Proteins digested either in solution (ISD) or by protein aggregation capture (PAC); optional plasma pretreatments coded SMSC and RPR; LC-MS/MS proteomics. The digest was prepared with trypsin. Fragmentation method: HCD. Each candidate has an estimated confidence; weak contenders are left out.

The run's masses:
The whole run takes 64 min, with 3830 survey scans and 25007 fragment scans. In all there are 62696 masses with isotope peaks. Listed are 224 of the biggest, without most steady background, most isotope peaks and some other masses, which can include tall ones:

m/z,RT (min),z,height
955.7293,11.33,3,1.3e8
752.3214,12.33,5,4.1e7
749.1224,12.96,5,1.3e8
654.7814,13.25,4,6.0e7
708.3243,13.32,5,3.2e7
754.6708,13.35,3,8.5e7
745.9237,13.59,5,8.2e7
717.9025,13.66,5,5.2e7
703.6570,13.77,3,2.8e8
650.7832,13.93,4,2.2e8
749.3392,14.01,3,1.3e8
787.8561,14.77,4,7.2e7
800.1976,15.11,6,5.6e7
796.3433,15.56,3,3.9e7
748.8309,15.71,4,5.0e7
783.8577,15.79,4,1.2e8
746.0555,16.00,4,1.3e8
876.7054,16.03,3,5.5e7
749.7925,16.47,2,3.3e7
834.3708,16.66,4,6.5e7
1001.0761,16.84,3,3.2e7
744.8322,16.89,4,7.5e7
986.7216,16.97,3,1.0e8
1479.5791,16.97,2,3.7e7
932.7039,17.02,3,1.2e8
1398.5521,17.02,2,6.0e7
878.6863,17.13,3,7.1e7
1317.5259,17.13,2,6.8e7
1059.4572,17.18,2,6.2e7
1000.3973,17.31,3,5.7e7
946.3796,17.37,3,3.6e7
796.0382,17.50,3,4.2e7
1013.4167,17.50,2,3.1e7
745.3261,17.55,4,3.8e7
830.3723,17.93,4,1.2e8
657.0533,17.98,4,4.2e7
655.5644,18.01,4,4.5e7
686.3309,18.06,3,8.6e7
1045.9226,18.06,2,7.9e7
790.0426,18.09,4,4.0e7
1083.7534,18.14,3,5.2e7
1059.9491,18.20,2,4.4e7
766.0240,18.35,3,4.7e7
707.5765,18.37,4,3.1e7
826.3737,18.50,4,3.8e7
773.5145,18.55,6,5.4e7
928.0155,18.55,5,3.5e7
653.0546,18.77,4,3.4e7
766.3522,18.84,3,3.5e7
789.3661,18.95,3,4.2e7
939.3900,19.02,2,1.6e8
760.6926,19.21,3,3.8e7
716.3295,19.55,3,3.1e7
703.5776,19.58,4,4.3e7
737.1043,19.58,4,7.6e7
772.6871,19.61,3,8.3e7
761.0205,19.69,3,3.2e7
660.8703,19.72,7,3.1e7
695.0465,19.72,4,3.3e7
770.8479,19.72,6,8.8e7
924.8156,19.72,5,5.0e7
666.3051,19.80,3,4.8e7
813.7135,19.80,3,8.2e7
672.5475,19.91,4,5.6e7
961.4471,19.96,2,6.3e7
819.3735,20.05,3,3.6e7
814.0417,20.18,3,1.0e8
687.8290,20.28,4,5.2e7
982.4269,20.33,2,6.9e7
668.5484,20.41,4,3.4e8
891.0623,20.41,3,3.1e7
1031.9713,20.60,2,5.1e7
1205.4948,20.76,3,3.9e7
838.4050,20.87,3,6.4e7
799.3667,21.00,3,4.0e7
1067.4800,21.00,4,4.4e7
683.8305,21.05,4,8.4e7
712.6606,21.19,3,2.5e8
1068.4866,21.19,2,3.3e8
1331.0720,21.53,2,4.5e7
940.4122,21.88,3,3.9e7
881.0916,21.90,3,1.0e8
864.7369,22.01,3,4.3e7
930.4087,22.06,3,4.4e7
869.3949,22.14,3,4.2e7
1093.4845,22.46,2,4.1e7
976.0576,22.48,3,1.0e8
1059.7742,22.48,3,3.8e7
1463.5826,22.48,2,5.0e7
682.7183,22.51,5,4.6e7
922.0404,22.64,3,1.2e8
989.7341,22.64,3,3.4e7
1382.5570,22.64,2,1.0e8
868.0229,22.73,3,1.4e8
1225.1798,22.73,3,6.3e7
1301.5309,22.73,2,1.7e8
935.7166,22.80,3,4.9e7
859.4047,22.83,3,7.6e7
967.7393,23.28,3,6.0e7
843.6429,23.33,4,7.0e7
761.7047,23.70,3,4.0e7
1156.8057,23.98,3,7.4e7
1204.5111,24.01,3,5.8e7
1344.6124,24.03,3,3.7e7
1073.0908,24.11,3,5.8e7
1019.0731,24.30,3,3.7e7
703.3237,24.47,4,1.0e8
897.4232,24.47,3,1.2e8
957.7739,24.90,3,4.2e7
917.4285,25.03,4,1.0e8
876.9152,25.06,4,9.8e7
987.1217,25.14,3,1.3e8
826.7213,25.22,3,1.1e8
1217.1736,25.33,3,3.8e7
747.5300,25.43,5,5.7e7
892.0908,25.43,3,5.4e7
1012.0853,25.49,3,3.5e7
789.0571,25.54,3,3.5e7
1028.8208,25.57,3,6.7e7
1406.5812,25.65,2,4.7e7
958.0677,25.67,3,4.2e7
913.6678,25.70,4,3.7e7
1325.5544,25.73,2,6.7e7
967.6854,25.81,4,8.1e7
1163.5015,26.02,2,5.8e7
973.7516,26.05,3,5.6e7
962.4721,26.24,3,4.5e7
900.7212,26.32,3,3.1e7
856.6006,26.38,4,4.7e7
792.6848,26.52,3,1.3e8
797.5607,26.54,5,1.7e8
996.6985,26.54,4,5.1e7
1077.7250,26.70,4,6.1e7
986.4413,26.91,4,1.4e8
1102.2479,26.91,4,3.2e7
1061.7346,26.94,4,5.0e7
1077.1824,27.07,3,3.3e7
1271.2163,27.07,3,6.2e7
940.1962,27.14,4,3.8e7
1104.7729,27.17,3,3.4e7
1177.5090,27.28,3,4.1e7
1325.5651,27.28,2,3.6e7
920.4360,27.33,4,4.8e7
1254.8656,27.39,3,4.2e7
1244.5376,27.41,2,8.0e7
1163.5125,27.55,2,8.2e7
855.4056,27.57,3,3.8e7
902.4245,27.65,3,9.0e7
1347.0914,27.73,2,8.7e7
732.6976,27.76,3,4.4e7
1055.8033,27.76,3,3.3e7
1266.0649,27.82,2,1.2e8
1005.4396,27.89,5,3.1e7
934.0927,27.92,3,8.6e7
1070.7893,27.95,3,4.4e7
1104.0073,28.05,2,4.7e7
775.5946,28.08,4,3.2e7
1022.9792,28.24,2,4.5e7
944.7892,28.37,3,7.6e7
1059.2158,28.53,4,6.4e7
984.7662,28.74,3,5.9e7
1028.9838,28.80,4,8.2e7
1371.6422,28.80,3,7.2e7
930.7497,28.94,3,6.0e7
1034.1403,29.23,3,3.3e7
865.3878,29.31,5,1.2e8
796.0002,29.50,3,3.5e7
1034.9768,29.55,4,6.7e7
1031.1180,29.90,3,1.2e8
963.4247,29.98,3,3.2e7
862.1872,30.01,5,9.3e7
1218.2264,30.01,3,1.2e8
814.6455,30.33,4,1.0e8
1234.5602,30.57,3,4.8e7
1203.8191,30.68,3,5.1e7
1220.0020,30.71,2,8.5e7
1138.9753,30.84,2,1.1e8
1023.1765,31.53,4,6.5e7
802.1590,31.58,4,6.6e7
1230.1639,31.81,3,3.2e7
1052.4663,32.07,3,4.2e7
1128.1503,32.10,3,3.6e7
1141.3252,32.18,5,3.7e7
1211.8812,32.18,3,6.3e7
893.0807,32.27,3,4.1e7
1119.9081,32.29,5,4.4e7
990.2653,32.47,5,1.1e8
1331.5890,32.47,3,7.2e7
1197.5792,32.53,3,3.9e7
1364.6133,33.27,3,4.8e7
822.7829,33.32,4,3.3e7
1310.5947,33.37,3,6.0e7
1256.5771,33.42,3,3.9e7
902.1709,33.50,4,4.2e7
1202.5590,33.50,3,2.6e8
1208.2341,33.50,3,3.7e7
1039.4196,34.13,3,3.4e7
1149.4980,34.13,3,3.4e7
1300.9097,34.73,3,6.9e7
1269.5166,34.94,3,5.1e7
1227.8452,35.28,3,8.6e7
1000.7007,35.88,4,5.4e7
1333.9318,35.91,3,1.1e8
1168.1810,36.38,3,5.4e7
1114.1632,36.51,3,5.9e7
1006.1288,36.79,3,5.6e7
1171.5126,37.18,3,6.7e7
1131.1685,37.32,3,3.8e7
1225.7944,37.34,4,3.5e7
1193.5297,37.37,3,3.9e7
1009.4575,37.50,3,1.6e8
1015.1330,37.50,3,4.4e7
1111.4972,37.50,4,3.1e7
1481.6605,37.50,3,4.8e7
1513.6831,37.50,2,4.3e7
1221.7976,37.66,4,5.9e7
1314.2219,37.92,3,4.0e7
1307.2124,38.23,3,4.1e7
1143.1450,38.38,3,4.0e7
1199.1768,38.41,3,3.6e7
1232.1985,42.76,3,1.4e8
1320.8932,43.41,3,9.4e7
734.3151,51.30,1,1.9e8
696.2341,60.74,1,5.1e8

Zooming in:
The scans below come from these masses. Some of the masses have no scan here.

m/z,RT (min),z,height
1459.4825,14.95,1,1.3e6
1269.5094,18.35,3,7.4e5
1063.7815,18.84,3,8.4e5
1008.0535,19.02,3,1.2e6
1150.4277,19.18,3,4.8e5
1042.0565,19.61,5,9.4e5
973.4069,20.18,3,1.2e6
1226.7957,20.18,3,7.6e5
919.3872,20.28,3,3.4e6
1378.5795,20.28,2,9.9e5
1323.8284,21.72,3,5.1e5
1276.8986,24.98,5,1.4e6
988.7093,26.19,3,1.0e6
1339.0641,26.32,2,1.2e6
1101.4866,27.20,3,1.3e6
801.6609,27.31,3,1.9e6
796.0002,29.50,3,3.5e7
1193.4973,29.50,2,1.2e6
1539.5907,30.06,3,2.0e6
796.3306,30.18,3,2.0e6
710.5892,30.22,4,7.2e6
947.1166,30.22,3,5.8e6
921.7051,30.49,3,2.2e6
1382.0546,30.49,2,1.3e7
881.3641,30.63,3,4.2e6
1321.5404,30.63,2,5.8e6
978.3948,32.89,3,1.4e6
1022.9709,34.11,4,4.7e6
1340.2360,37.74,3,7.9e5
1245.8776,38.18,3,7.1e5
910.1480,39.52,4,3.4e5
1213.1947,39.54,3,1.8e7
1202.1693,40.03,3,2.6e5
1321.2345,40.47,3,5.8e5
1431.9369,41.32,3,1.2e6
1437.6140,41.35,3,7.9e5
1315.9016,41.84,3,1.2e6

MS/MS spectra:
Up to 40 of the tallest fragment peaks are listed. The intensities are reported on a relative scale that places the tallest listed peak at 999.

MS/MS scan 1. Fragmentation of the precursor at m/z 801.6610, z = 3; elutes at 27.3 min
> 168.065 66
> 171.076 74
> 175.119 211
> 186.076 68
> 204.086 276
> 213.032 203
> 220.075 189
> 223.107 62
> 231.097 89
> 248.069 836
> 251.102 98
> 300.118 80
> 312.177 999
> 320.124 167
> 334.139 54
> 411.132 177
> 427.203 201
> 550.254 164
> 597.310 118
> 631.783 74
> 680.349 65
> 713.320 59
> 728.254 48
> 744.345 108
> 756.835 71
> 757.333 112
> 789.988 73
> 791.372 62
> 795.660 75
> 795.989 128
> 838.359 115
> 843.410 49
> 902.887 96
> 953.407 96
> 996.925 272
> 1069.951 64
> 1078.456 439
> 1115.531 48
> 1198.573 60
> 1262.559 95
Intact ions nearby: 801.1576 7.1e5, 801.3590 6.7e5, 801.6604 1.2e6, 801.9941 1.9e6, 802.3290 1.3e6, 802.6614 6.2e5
Ion assignments: 175.119 y1; 220.075 a2; 223.107 int. YS-CO; 231.097 int. TE; 248.069 b2; 251.102 int. YS; 312.177 y2; 411.132 b3; 427.203 y3; 597.310 y5; 631.783 y11++; 680.349 y6-CH4SO; 713.320 y12++; 728.254 b6; 744.345 y6; 756.835 y13++; 757.333 y13++ iso1; 795.660 precursor-H2O+++; 795.989 precursor-NH3+++; 838.359 y14++; 843.410 y7; 902.887 y15++; 953.407 y16++; 996.925 y17++; 1069.951 y18-NH3++; 1078.456 y18++; 1262.559 y11
ID: SC[+57.0215]YSTEYSYGTC[+57.0215]TVM[+15.9949]GIN[+0.9840]HR (99%)

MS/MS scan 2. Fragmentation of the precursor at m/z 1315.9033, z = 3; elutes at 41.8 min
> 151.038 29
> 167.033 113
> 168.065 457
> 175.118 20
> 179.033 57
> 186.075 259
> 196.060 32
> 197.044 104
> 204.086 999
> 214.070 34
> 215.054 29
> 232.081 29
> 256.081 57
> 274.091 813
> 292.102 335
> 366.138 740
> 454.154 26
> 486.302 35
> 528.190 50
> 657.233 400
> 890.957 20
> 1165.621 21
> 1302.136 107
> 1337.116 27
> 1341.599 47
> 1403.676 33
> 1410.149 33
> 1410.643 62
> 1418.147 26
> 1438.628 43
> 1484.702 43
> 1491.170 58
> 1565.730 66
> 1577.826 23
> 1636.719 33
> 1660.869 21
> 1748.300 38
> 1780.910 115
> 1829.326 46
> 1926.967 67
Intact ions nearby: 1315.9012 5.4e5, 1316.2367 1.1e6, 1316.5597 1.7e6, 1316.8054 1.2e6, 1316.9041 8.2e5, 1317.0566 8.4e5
Ion assignments: -
ID: not identified

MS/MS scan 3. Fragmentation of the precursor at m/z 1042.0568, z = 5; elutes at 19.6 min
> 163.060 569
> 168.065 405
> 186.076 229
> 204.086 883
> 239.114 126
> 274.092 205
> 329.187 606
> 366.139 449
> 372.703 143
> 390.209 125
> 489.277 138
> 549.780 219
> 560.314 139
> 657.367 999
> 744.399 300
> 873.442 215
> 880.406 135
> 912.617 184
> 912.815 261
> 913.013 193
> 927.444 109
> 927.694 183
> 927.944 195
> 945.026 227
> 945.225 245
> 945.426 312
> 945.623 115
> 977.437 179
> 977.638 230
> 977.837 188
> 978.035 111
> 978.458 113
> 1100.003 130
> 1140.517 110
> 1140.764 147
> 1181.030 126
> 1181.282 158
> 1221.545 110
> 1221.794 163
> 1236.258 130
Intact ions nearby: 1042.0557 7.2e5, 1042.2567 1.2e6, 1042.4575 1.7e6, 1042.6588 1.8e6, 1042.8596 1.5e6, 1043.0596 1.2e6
Ion assignments: -
ID: no reliable match

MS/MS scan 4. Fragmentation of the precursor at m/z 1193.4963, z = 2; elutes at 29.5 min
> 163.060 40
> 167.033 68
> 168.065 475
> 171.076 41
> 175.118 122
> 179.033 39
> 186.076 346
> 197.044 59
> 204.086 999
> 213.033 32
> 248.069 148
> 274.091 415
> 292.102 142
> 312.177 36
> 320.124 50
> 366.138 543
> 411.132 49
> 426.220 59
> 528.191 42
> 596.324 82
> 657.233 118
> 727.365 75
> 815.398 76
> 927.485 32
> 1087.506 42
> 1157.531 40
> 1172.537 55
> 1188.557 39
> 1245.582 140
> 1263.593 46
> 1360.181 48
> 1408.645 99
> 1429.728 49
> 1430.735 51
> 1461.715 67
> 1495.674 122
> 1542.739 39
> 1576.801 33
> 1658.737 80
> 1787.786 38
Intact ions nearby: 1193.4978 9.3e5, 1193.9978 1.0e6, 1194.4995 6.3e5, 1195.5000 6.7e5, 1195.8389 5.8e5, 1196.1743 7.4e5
Compared with scan 1, the neutral mass is about 16.98 Da lighter. The peaks in common include that scan's b2, b3, y1 and y2. Shifted by that mass: that scan's y6 to 727.365, y11 to 1245.582.
Ion assignments: 175.118 y1; 248.069 b2; 312.177 y2; 411.132 b3; 426.220 y3; 596.324 y5; 727.365 y6; 927.485 y8; 1087.506 y9; 1188.557 y10; 1245.582 y11; 1408.645 y12; 1495.674 y13; 1658.737 y14; 1787.786 y15
ID: SC[+57.0215]YSTEYSYGTC[+57.0215]TVMGINHR (99%)

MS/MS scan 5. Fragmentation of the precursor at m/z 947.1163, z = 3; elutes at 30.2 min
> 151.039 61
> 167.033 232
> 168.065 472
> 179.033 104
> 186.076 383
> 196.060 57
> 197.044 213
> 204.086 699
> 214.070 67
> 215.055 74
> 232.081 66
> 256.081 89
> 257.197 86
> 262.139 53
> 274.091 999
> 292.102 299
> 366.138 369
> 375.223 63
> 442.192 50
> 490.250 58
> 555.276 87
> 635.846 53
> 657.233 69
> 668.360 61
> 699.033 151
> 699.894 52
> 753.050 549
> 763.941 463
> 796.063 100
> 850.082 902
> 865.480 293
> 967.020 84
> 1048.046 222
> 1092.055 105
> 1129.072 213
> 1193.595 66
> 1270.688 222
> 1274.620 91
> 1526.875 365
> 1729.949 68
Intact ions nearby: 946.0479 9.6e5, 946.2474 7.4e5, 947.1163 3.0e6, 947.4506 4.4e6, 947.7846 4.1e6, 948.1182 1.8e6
Ion assignments: 168.065 oxonium HexNAc-2H2O; 186.076 oxonium HexNAc-H2O; 204.086 oxonium HexNAc; 257.197 b2; 262.139 y2; 274.091 oxonium NeuAc-H2O; 292.102 oxonium NeuAc; 366.138 oxonium HexHexNAc; 375.223 y3; 442.192 int. PTEN; 490.250 y4; 555.276 int. PTENI; 635.846 y11++; 657.233 oxonium HexHexNAcNeuAc; 668.360 int. PTENII; 699.894 y12++; 763.941 Y0++; 865.480 Y1++; 1270.688 y11; 1526.875 Y0; 1729.949 Y1
ID: KKPT[+1312.4552]ENIIIDLDK (90%)

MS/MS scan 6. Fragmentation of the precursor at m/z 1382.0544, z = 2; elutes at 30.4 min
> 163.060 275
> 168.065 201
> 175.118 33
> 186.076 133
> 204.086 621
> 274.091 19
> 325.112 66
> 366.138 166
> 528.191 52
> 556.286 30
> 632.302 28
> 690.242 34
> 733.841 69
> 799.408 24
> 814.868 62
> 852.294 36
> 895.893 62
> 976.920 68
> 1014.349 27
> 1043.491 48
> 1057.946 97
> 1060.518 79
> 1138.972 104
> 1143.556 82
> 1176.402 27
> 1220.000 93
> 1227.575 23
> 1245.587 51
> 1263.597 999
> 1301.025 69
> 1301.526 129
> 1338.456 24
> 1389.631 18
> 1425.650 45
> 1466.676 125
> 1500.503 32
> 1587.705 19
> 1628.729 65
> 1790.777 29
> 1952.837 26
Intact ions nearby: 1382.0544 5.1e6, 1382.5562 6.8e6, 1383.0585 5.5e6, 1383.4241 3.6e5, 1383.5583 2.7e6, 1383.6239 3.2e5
Ion assignments: 168.065 oxonium HexNAc-2H2O; 175.118 y1; 186.076 oxonium HexNAc-H2O; 204.086 oxonium HexNAc; 366.138 oxonium HexHexNAc; 528.191 oxonium Hex2HexNAc; 556.286 y4; 632.302 Y1++; 733.841 Y2++; 799.408 y7; 814.868 Y3++; 895.893 Y4++; 976.920 Y5++; 1060.518 Y0; 1263.597 Y1; 1466.676 Y2; 1628.729 Y3; 1790.777 Y4; 1952.837 Y5
ID: FN[+1702.5813]GSVSFFR (90%)

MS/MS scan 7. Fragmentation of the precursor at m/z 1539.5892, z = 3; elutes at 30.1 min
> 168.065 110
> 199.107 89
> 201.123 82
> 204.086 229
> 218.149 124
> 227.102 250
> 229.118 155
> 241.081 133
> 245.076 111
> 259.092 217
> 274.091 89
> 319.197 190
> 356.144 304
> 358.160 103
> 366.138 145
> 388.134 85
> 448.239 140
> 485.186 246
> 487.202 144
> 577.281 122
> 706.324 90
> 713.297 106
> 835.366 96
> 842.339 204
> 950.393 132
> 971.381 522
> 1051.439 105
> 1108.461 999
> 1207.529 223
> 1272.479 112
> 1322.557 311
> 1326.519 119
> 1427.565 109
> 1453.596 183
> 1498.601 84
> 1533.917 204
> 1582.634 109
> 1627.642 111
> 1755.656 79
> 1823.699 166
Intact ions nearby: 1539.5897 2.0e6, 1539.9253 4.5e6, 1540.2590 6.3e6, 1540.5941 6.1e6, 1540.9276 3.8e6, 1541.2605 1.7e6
Ion assignments: 199.107 int. EP-CO; 201.123 a2; 218.149 y2; 227.102 int. EP; 229.118 b2; 241.081 int. EE-H2O; 245.076 int. ED; 259.092 int. EE; 319.197 y3; 356.144 int. EEP; 358.160 b3; 388.134 int. EEE; 448.239 y4; 485.186 int. EEEP; 487.202 b4; 577.281 y5; 706.324 y6; 713.297 b6; 835.366 y7; 842.339 b7; 950.393 y8; 971.381 b8; 1051.439 y9; 1108.461 y10; 1207.529 y11; 1272.479 y22++; 1322.557 y12; 1326.519 b11; 1427.565 b12; 1453.596 y13; 1498.601 b13; 1533.917 precursor-NH3+++; 1582.634 y14; 1627.642 b14; 1823.699 y32++
ID: VEEEPEEEPEETAEDTTEDTEQDEDEEMDVGTDEEEETAK (99%)

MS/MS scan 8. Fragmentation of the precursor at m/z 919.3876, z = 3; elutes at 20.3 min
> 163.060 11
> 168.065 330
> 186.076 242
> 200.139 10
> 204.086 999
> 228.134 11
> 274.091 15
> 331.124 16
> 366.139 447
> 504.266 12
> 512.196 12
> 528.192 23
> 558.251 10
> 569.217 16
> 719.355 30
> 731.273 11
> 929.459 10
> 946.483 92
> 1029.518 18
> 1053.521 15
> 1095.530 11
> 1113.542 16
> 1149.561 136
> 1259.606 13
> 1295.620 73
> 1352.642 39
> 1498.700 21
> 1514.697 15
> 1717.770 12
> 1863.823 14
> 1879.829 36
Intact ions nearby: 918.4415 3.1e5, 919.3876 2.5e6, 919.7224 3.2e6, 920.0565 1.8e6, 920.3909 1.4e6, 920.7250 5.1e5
Ion assignments: 168.065 oxonium HexNAc-2H2O; 186.076 oxonium HexNAc-H2O; 200.139 a2; 204.086 oxonium HexNAc; 228.134 b2; 331.124 int. SQD; 366.139 oxonium HexHexNAc; 504.266 y4; 512.196 oxonium HexHexNAcFuc; 528.192 oxonium Hex2HexNAc; 558.251 b5; 719.355 y6; 946.483 Y0; 1149.561 Y1; 1295.620 Y1+Fuc; 1352.642 Y2; 1498.700 Y2+Fuc; 1514.697 Y3
ID: N[+1809.6661]ISQDLEK (90%)

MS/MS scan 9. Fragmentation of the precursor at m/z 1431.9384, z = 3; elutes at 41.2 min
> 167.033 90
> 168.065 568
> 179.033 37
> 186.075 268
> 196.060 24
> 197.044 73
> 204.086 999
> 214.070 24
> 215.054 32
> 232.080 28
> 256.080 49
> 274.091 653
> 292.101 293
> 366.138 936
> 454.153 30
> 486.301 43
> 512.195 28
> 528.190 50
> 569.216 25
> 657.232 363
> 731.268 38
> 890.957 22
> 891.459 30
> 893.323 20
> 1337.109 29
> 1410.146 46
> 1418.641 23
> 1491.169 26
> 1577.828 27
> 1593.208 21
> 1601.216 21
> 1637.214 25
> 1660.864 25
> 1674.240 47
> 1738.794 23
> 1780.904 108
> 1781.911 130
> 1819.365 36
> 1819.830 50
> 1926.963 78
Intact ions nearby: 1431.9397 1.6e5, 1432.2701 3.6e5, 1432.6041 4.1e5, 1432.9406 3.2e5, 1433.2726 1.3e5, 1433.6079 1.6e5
Ion assignments: -
ID: unidentified

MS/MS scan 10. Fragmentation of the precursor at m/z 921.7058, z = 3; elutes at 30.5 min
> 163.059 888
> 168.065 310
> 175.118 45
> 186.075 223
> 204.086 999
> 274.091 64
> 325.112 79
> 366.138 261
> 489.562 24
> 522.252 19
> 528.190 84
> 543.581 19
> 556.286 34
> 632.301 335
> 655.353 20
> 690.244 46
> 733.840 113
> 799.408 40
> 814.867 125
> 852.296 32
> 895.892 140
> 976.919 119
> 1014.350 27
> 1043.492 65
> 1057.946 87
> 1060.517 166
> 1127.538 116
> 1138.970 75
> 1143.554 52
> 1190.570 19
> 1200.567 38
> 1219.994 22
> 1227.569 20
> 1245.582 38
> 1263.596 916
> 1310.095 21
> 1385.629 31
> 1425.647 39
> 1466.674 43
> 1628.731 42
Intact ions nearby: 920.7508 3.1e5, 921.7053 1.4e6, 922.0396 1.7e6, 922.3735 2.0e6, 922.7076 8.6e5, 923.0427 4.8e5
Ion assignments: 168.065 oxonium HexNAc-2H2O; 175.118 y1; 186.075 oxonium HexNAc-H2O; 204.086 oxonium HexNAc; 366.138 oxonium HexHexNAc; 489.562 Y2+++; 528.190 oxonium Hex2HexNAc; 543.581 Y3+++; 556.286 y4; 632.301 Y1++; 655.353 y5; 733.840 Y2++; 799.408 y7; 814.867 Y3++; 895.892 Y4++; 976.919 Y5++; 1060.517 Y0; 1263.596 Y1; 1466.674 Y2; 1628.731 Y3
ID: FNGSVSFFR plus an N-glycan near 1703 Da; its composition is open (90%)

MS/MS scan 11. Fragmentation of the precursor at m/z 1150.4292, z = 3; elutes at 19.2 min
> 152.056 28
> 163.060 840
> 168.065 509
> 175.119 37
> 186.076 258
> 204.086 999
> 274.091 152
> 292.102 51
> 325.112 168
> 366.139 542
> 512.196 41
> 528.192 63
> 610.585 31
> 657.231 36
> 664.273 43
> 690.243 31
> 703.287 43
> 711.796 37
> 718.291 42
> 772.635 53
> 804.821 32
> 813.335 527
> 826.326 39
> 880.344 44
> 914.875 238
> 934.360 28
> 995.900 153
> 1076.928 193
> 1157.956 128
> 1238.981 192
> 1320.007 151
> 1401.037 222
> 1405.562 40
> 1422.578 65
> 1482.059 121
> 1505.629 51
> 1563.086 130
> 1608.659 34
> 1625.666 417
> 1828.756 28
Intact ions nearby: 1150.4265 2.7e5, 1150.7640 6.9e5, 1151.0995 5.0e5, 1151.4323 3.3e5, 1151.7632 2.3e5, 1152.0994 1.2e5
Ion assignments: -
ID: none found

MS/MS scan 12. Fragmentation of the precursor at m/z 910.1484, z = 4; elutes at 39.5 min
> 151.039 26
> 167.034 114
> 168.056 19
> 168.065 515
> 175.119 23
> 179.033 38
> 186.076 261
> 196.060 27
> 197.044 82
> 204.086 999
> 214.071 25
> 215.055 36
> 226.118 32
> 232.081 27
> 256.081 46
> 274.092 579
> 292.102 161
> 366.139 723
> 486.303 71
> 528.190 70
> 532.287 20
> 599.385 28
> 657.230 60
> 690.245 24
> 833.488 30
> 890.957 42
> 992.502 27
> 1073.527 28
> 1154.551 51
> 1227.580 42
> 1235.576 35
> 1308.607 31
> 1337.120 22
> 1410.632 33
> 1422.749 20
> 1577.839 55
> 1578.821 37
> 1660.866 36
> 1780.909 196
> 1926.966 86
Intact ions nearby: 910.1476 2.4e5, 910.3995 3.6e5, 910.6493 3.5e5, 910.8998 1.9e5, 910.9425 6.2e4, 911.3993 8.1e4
Ion assignments: 168.065 oxonium HexNAc-2H2O; 175.119 y1; 186.076 oxonium HexNAc-H2O; 204.086 oxonium HexNAc; 274.092 oxonium NeuAc-H2O; 292.102 oxonium NeuAc; 366.139 oxonium HexHexNAc; 486.303 y4; 528.190 oxonium Hex2HexNAc; 599.385 y5; 657.230 oxonium HexHexNAcNeuAc; 833.488 y7; 890.957 Y1++; 992.502 Y2++; 1073.527 Y3++; 1154.551 Y4++; 1235.576 Y5++; 1577.839 Y0; 1780.909 Y1; 1926.966 Y1+Fuc
ID: MIEN[+2059.7349]GSLSFLPTLR (90%)

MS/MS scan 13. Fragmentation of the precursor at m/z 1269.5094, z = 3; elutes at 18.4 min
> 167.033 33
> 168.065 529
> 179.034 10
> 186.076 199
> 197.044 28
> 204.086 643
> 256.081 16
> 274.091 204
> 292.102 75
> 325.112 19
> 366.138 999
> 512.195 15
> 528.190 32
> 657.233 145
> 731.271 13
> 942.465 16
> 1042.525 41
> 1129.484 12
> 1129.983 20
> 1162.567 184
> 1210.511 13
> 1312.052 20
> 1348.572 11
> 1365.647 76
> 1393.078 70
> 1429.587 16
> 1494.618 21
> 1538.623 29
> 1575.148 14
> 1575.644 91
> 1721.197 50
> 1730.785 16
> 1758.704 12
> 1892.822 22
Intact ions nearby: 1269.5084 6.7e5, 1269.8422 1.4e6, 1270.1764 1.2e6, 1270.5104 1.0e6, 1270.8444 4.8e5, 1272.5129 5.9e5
Ion assignments: 528.190 b9++; 1312.052 y23++; 1721.197 y30++
ID: DLHSDDNEEESDEVEDNDNDSEM[+15.9949]ERPVNRGGSR (60%)

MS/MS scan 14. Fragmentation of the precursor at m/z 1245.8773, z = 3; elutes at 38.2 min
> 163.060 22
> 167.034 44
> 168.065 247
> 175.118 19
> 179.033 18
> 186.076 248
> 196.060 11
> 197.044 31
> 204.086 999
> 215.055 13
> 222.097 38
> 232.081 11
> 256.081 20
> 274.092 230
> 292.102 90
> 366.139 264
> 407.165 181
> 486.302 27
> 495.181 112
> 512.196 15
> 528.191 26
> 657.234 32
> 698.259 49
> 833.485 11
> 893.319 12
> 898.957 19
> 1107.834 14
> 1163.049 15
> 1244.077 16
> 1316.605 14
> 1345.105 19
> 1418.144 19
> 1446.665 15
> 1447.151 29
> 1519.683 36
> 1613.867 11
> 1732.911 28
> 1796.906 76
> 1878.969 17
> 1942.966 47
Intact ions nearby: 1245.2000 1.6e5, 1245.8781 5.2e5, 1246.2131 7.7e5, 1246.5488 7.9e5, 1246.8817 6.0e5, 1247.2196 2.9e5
Ion assignments: 168.065 oxonium HexNAc-2H2O; 175.118 y1; 186.076 oxonium HexNAc-H2O; 204.086 oxonium HexNAc; 274.092 oxonium NeuAc-H2O; 292.102 oxonium NeuAc; 366.139 oxonium HexHexNAc; 486.302 y4; 512.196 oxonium HexHexNAcFuc; 528.191 oxonium Hex2HexNAc; 657.234 oxonium HexHexNAcNeuAc; 833.485 y7; 898.957 Y1++; 1796.906 Y1; 1942.966 Y1+Fuc
ID: M[+15.9949]IEN[+2141.7880]GSLSFLPTLR (90%)

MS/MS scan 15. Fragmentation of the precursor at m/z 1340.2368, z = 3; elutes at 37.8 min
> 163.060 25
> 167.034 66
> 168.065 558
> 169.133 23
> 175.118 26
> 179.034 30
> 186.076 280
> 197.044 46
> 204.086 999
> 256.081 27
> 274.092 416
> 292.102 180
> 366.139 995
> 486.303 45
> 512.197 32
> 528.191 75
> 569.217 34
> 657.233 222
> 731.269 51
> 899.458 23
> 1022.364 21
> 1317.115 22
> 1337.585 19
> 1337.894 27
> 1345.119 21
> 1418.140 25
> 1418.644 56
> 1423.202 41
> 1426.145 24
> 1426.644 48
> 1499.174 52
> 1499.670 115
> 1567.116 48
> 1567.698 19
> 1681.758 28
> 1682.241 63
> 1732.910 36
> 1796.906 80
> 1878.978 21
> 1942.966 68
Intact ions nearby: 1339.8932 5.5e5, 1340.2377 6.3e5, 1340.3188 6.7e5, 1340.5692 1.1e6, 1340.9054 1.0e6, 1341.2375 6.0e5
Ion assignments: -
ID: none found

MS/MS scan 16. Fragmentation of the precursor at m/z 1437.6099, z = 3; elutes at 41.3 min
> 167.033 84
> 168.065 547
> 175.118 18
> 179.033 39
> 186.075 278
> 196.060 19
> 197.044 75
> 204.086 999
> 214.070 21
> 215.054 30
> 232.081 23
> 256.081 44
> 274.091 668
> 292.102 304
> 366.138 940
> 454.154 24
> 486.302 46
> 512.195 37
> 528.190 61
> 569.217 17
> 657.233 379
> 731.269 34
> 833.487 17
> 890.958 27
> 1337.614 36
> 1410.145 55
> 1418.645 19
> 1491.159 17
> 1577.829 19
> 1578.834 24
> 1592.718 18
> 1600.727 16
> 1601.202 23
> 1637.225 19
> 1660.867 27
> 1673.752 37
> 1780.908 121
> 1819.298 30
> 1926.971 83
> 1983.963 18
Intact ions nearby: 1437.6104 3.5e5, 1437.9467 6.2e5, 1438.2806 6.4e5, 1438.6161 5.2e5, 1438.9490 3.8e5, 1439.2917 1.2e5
Ion assignments: 168.065 oxonium HexNAc-2H2O; 175.118 y1; 186.075 oxonium HexNAc-H2O; 204.086 oxonium HexNAc; 274.091 oxonium NeuAc-H2O; 292.102 oxonium NeuAc; 366.138 oxonium HexHexNAc; 486.302 y4; 512.195 oxonium HexHexNAcFuc; 528.190 oxonium Hex2HexNAc; 657.233 oxonium HexHexNAcNeuAc; 833.487 y7; 890.958 Y1++; 1577.829 Y0; 1578.834 Y0 iso1; 1780.908 Y1; 1926.971 Y1+Fuc; 1983.963 Y2
ID: MIENGSLSFLPTLR with an N-glycan of about 2733 Da, composition not settled (90%)

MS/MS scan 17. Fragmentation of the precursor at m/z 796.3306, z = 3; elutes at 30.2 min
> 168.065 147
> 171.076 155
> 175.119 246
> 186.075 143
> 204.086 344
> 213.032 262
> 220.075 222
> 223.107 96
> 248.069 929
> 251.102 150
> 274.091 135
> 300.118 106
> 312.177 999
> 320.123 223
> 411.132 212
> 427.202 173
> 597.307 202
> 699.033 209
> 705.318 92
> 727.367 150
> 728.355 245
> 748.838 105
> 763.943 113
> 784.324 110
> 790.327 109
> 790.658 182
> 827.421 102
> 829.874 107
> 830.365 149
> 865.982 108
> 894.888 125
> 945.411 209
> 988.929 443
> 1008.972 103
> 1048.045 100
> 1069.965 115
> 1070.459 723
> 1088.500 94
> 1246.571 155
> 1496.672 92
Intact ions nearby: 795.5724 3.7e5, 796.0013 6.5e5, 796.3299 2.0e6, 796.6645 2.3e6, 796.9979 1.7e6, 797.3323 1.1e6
Compared with scan 4, this peptide measures about 0.99 Da heavier. The peaks in common include scan 4's b2, b3, y1 and y2. Moved by the same mass: scan 4's y3 to 427.202, y5 to 597.307, y6 to 728.355, y9 to 1088.500, y11 to 1246.571.
Ion assignments: 175.119 y1; 220.075 a2; 223.107 int. YS-CO; 248.069 b2; 251.102 int. YS; 312.177 y2; 411.132 b3; 427.202 y3; 597.307 y5; 705.318 y12++; 728.355 y6; 748.838 y13++; 790.327 precursor-H2O+++; 790.658 precursor-NH3+++; 827.421 y7; 830.365 y14++; 894.888 y15++; 945.411 y16++; 988.929 y17++; 1070.459 y18++; 1088.500 y9; 1246.571 y11; 1496.672 y13
ID: SC[+57.0215]YSTEYSYGTC[+57.0215]TVMGIN[+0.9840]HR (99%)

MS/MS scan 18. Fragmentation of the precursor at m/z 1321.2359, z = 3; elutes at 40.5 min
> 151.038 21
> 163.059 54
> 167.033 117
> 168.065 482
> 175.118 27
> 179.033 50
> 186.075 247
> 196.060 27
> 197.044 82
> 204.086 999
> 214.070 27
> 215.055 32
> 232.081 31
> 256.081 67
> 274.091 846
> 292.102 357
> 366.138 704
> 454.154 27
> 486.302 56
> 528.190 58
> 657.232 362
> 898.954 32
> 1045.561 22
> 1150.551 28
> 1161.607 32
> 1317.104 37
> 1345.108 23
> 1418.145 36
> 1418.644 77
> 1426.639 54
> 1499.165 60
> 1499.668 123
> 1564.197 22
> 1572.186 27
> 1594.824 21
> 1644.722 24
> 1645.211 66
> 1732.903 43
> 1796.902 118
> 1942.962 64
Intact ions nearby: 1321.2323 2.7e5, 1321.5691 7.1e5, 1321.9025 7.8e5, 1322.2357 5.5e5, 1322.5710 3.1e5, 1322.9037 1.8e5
Ion assignments: -
ID: no confident match

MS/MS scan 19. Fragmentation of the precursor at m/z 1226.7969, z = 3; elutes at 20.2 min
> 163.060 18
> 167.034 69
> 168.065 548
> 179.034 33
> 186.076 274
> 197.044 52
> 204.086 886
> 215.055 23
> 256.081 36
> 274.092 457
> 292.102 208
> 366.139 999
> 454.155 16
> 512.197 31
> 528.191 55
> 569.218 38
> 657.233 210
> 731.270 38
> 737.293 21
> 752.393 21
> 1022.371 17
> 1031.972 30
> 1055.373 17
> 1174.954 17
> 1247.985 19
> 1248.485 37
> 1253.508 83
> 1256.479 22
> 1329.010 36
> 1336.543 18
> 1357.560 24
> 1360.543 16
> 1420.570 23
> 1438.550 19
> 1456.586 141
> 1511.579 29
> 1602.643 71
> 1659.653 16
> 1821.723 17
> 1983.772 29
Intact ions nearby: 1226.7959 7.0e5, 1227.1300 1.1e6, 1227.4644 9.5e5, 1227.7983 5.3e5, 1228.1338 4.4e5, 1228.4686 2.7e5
Ion assignments: -
ID: not identified

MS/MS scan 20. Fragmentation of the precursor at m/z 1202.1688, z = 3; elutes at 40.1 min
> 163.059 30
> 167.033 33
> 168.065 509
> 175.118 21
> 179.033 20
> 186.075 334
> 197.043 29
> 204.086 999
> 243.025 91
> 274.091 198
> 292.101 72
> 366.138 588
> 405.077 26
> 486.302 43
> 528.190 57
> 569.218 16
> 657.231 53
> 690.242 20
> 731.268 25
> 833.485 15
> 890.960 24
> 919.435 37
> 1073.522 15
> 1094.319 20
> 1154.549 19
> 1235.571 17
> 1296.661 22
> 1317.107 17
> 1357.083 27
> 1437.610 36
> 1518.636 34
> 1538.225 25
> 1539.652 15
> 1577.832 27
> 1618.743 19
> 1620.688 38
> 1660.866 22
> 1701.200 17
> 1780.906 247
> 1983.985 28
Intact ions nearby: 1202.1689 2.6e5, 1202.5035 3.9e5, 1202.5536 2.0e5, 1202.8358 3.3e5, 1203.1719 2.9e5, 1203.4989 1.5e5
Ion assignments: 168.065 oxonium HexNAc-2H2O; 175.118 y1; 186.075 oxonium HexNAc-H2O; 204.086 oxonium HexNAc; 366.138 oxonium HexHexNAc; 486.302 y4; 528.190 oxonium Hex2HexNAc; 833.485 y7; 890.960 Y1++; 1073.522 Y3++; 1154.549 Y4++; 1235.571 Y5++; 1577.832 Y0; 1780.906 Y1; 1983.985 Y2
ID: MIENGSLSFLPTLR carrying about 2027 Da of N-glycan of unsettled composition (90%)

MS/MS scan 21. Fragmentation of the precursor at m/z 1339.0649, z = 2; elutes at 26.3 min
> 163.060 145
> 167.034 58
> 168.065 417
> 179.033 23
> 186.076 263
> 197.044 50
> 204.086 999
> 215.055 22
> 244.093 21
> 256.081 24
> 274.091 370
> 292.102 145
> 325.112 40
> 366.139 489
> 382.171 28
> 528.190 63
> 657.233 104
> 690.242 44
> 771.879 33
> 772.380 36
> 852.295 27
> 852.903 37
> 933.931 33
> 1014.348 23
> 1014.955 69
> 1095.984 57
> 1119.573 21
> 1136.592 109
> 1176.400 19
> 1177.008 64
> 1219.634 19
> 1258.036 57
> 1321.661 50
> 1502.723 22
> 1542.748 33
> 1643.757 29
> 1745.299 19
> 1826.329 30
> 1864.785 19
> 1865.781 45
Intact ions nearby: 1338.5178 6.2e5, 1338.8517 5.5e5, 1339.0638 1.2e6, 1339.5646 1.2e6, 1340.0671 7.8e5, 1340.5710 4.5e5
Ion assignments: -
ID: not identified

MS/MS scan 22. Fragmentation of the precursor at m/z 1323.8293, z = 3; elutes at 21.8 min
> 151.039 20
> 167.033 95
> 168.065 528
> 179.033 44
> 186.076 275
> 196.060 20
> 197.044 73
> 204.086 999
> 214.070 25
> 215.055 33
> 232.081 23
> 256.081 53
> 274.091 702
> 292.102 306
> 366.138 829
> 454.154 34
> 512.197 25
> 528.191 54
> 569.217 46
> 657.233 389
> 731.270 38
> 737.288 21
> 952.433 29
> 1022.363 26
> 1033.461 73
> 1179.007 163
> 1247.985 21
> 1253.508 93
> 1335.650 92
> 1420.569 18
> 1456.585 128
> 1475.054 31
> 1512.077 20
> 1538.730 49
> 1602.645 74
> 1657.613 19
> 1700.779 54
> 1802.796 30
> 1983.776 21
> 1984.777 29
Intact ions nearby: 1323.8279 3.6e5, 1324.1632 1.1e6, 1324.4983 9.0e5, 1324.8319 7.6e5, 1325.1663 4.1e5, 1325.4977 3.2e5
Ion assignments: -
ID: no reliable match

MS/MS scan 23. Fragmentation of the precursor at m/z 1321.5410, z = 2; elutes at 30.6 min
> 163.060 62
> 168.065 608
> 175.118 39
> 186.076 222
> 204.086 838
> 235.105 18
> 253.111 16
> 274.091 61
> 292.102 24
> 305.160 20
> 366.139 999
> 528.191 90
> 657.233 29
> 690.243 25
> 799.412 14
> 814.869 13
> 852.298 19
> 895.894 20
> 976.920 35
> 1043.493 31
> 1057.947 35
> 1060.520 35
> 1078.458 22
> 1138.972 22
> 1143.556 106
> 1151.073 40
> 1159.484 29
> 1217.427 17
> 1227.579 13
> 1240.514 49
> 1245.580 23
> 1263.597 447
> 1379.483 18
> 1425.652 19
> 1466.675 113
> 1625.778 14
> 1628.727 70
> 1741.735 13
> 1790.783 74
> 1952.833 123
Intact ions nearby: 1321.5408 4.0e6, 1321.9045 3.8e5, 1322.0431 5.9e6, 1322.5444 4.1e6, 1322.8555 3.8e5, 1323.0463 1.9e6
Ion assignments: 168.065 oxonium HexNAc-2H2O; 175.118 y1; 186.076 oxonium HexNAc-H2O; 204.086 oxonium HexNAc; 305.160 y2-NH3; 366.139 oxonium HexHexNAc; 528.191 oxonium Hex2HexNAc; 799.412 y7; 814.869 Y3++; 895.894 Y4++; 976.920 Y5++; 1060.520 Y0; 1263.597 Y1; 1466.675 Y2; 1628.727 Y3; 1790.783 Y4; 1952.833 Y5
ID: FNGSVSFFR plus an N-glycan near 1582 Da; its composition is open (90%)

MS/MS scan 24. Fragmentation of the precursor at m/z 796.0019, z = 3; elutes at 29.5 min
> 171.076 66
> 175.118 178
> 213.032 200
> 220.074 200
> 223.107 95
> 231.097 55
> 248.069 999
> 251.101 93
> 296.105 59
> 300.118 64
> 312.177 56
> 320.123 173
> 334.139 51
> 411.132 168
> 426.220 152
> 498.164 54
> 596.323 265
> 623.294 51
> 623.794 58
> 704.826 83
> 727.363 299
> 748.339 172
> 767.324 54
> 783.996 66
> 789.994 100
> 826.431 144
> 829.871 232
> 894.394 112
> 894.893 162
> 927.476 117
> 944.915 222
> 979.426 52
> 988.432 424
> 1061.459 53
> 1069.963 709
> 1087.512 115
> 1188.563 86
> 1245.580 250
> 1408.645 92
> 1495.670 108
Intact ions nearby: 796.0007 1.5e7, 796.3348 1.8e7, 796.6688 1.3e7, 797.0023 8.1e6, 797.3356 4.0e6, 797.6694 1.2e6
The same neutral mass as scan 4, in a different charge state and at about the same time. Shared peaks include scan 4's y5, y6, y8, y9, y10, y11, y12 and y13.
Ion assignments: 175.118 y1; 220.074 a2; 223.107 int. YS-CO; 231.097 int. TE; 248.069 b2; 251.101 int. YS; 312.177 y2; 411.132 b3; 426.220 y3; 498.164 b4; 596.323 y5; 623.294 y11++; 623.794 y11++ iso1; 704.826 y12++; 727.363 y6; 748.339 y13++; 789.994 precursor-H2O+++; 826.431 y7; 829.871 y14++; 894.394 y15++; 894.893 y15++ iso1; 927.476 y8; 944.915 y16++; 979.426 y17-H2O++; 988.432 y17++; 1061.459 y18-NH3++; 1069.963 y18++; 1087.512 y9; 1188.563 y10; 1245.580 y11; 1408.645 y12; 1495.670 y13
ID: SC[+57.0215]YSTEYSYGTC[+57.0215]TVMGINHR (99%)

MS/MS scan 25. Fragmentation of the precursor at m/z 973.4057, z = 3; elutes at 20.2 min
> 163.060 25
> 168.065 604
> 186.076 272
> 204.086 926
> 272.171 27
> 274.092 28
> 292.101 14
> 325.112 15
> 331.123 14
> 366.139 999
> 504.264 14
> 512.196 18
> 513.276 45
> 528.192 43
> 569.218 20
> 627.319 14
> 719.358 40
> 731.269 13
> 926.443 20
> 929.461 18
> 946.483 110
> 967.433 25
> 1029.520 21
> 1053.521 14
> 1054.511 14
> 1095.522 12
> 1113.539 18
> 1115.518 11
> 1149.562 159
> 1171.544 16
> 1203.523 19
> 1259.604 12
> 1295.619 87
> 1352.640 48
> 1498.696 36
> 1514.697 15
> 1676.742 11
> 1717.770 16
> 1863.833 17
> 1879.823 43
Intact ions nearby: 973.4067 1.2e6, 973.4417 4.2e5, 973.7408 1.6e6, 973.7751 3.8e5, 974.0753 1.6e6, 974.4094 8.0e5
Ion assignments: 168.065 oxonium HexNAc-2H2O; 186.076 oxonium HexNAc-H2O; 204.086 oxonium HexNAc; 331.123 int. SQD; 366.139 oxonium HexHexNAc; 504.264 y4; 512.196 oxonium HexHexNAcFuc; 528.192 oxonium Hex2HexNAc; 719.358 y6; 946.483 Y0; 1149.562 Y1; 1295.619 Y1+Fuc; 1352.640 Y2; 1498.696 Y2+Fuc; 1514.697 Y3; 1676.742 Y4
ID: NISQDLEK plus an N-glycan near 1972 Da; its composition is open (90%)

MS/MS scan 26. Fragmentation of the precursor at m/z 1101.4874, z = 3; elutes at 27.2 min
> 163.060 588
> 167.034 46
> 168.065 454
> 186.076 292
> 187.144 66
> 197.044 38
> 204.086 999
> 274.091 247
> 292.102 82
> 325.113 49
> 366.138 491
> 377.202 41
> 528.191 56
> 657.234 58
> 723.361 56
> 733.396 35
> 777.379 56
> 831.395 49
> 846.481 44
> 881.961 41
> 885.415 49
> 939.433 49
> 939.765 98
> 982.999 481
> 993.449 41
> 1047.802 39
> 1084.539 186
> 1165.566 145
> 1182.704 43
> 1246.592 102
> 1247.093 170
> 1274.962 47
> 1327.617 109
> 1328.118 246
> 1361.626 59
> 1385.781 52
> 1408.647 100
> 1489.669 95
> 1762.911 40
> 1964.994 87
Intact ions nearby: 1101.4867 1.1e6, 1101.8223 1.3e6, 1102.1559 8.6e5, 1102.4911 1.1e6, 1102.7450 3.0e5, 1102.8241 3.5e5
Ion assignments: 168.065 oxonium HexNAc-2H2O; 186.076 oxonium HexNAc-H2O; 204.086 oxonium HexNAc; 366.138 oxonium HexHexNAc; 377.202 y3; 528.191 oxonium Hex2HexNAc; 723.361 Y2+++; 733.396 b7; 777.379 Y3+++; 831.395 Y4+++; 846.481 b8; 885.415 Y5+++; 982.999 Y1++; 1084.539 Y2++; 1165.566 Y3++; 1246.592 Y4++; 1247.093 Y4++ iso1; 1327.617 Y5++; 1328.118 Y5++ iso1; 1964.994 Y1
ID: VPLQSAHLYYNVTEK, glycosylated (about 1541 Da of glycan, composition uncertain) (90%)

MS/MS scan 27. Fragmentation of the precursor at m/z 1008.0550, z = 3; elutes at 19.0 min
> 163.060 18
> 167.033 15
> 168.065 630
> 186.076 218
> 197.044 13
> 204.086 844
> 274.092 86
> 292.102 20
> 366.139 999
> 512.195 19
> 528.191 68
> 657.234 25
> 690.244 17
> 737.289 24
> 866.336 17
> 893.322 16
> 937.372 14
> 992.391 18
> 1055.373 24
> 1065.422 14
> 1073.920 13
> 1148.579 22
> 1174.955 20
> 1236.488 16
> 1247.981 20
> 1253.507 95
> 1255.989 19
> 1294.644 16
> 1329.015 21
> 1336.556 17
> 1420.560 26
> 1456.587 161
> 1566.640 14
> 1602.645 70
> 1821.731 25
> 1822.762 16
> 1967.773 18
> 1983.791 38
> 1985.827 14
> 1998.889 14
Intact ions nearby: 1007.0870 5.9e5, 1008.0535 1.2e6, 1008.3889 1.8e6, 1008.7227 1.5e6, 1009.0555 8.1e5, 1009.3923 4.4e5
Ion assignments: 168.065 oxonium HexNAc-2H2O; 186.076 oxonium HexNAc-H2O; 204.086 oxonium HexNAc; 366.139 oxonium HexHexNAc; 512.195 oxonium HexHexNAcFuc; 528.191 oxonium Hex2HexNAc; 737.289 y5; 866.336 y6; 937.372 y7; 992.391 Y4++; 1253.507 Y0; 1456.587 Y1; 1602.645 Y1+Fuc; 1821.731 Y3; 1983.791 Y4
ID: NTTAEC[+57.0215]WDEK, glycosylated (about 1769 Da of glycan, composition uncertain) (90%)

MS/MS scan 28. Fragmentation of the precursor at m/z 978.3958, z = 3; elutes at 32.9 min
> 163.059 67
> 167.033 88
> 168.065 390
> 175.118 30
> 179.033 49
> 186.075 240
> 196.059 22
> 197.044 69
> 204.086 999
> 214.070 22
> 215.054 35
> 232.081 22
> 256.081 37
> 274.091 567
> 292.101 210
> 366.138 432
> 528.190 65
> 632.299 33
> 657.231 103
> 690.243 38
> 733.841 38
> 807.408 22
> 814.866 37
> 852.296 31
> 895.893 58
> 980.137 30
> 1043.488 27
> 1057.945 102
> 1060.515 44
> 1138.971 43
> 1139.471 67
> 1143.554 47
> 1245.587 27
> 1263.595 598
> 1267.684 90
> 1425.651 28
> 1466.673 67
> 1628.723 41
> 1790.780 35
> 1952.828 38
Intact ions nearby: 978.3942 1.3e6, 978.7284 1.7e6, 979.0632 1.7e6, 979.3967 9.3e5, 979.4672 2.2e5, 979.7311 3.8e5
Ion assignments: -
ID: no reliable match

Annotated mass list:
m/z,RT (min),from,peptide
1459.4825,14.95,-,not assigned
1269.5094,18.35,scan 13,DLHSDDNEEESDEVEDNDNDSEM[+15.9949]ERPVNRGGSR (uncertain)
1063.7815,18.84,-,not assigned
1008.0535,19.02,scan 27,"NTTAEC[+57.0215]WDEK, glycosylated (about 1769 Da of glycan, composition uncertain)"
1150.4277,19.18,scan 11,not assigned
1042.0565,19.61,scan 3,not assigned
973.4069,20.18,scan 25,NISQDLEK plus an N-glycan near 1972 Da; its composition is open
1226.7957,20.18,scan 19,not assigned
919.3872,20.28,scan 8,N[+1809.6661]ISQDLEK
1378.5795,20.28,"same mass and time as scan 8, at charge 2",N[+1809.6661]ISQDLEK
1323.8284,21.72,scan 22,not assigned
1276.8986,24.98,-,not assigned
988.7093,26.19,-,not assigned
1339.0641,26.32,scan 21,not assigned
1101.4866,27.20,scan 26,VPLQSAHLYYNVTEK carrying about 1541 Da of N-glycan of unsettled composition
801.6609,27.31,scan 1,SC[+57.0215]YSTEYSYGTC[+57.0215]TVM[+15.9949]GIN[+0.9840]HR
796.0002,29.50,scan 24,SC[+57.0215]YSTEYSYGTC[+57.0215]TVMGINHR
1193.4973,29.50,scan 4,SC[+57.0215]YSTEYSYGTC[+57.0215]TVMGINHR
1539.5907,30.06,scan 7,VEEEPEEEPEETAEDTTEDTEQDEDEEMDVGTDEEEETAK
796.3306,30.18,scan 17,SC[+57.0215]YSTEYSYGTC[+57.0215]TVMGIN[+0.9840]HR
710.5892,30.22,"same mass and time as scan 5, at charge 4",KKPT[+1312.4552]ENIIIDLDK
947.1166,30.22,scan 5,KKPT[+1312.4552]ENIIIDLDK
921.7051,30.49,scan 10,"FNGSVSFFR, glycosylated (about 1703 Da of glycan, composition uncertain)"
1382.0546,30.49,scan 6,FN[+1702.5813]GSVSFFR
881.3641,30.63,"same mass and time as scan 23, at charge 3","FNGSVSFFR, glycosylated (about 1582 Da of glycan, composition uncertain)"
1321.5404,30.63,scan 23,"FNGSVSFFR, glycosylated (about 1582 Da of glycan, composition uncertain)"
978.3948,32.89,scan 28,not assigned
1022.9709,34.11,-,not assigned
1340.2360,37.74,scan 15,not assigned
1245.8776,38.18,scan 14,M[+15.9949]IEN[+2141.7880]GSLSFLPTLR
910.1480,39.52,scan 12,MIEN[+2059.7349]GSLSFLPTLR
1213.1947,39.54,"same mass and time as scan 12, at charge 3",MIEN[+2059.7349]GSLSFLPTLR
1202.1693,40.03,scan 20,MIENGSLSFLPTLR carrying about 2027 Da of N-glycan of unsettled composition
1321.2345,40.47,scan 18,not assigned
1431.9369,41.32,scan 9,not assigned
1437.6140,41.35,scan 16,MIENGSLSFLPTLR plus an N-glycan near 2733 Da; its composition is open
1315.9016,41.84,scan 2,not assigned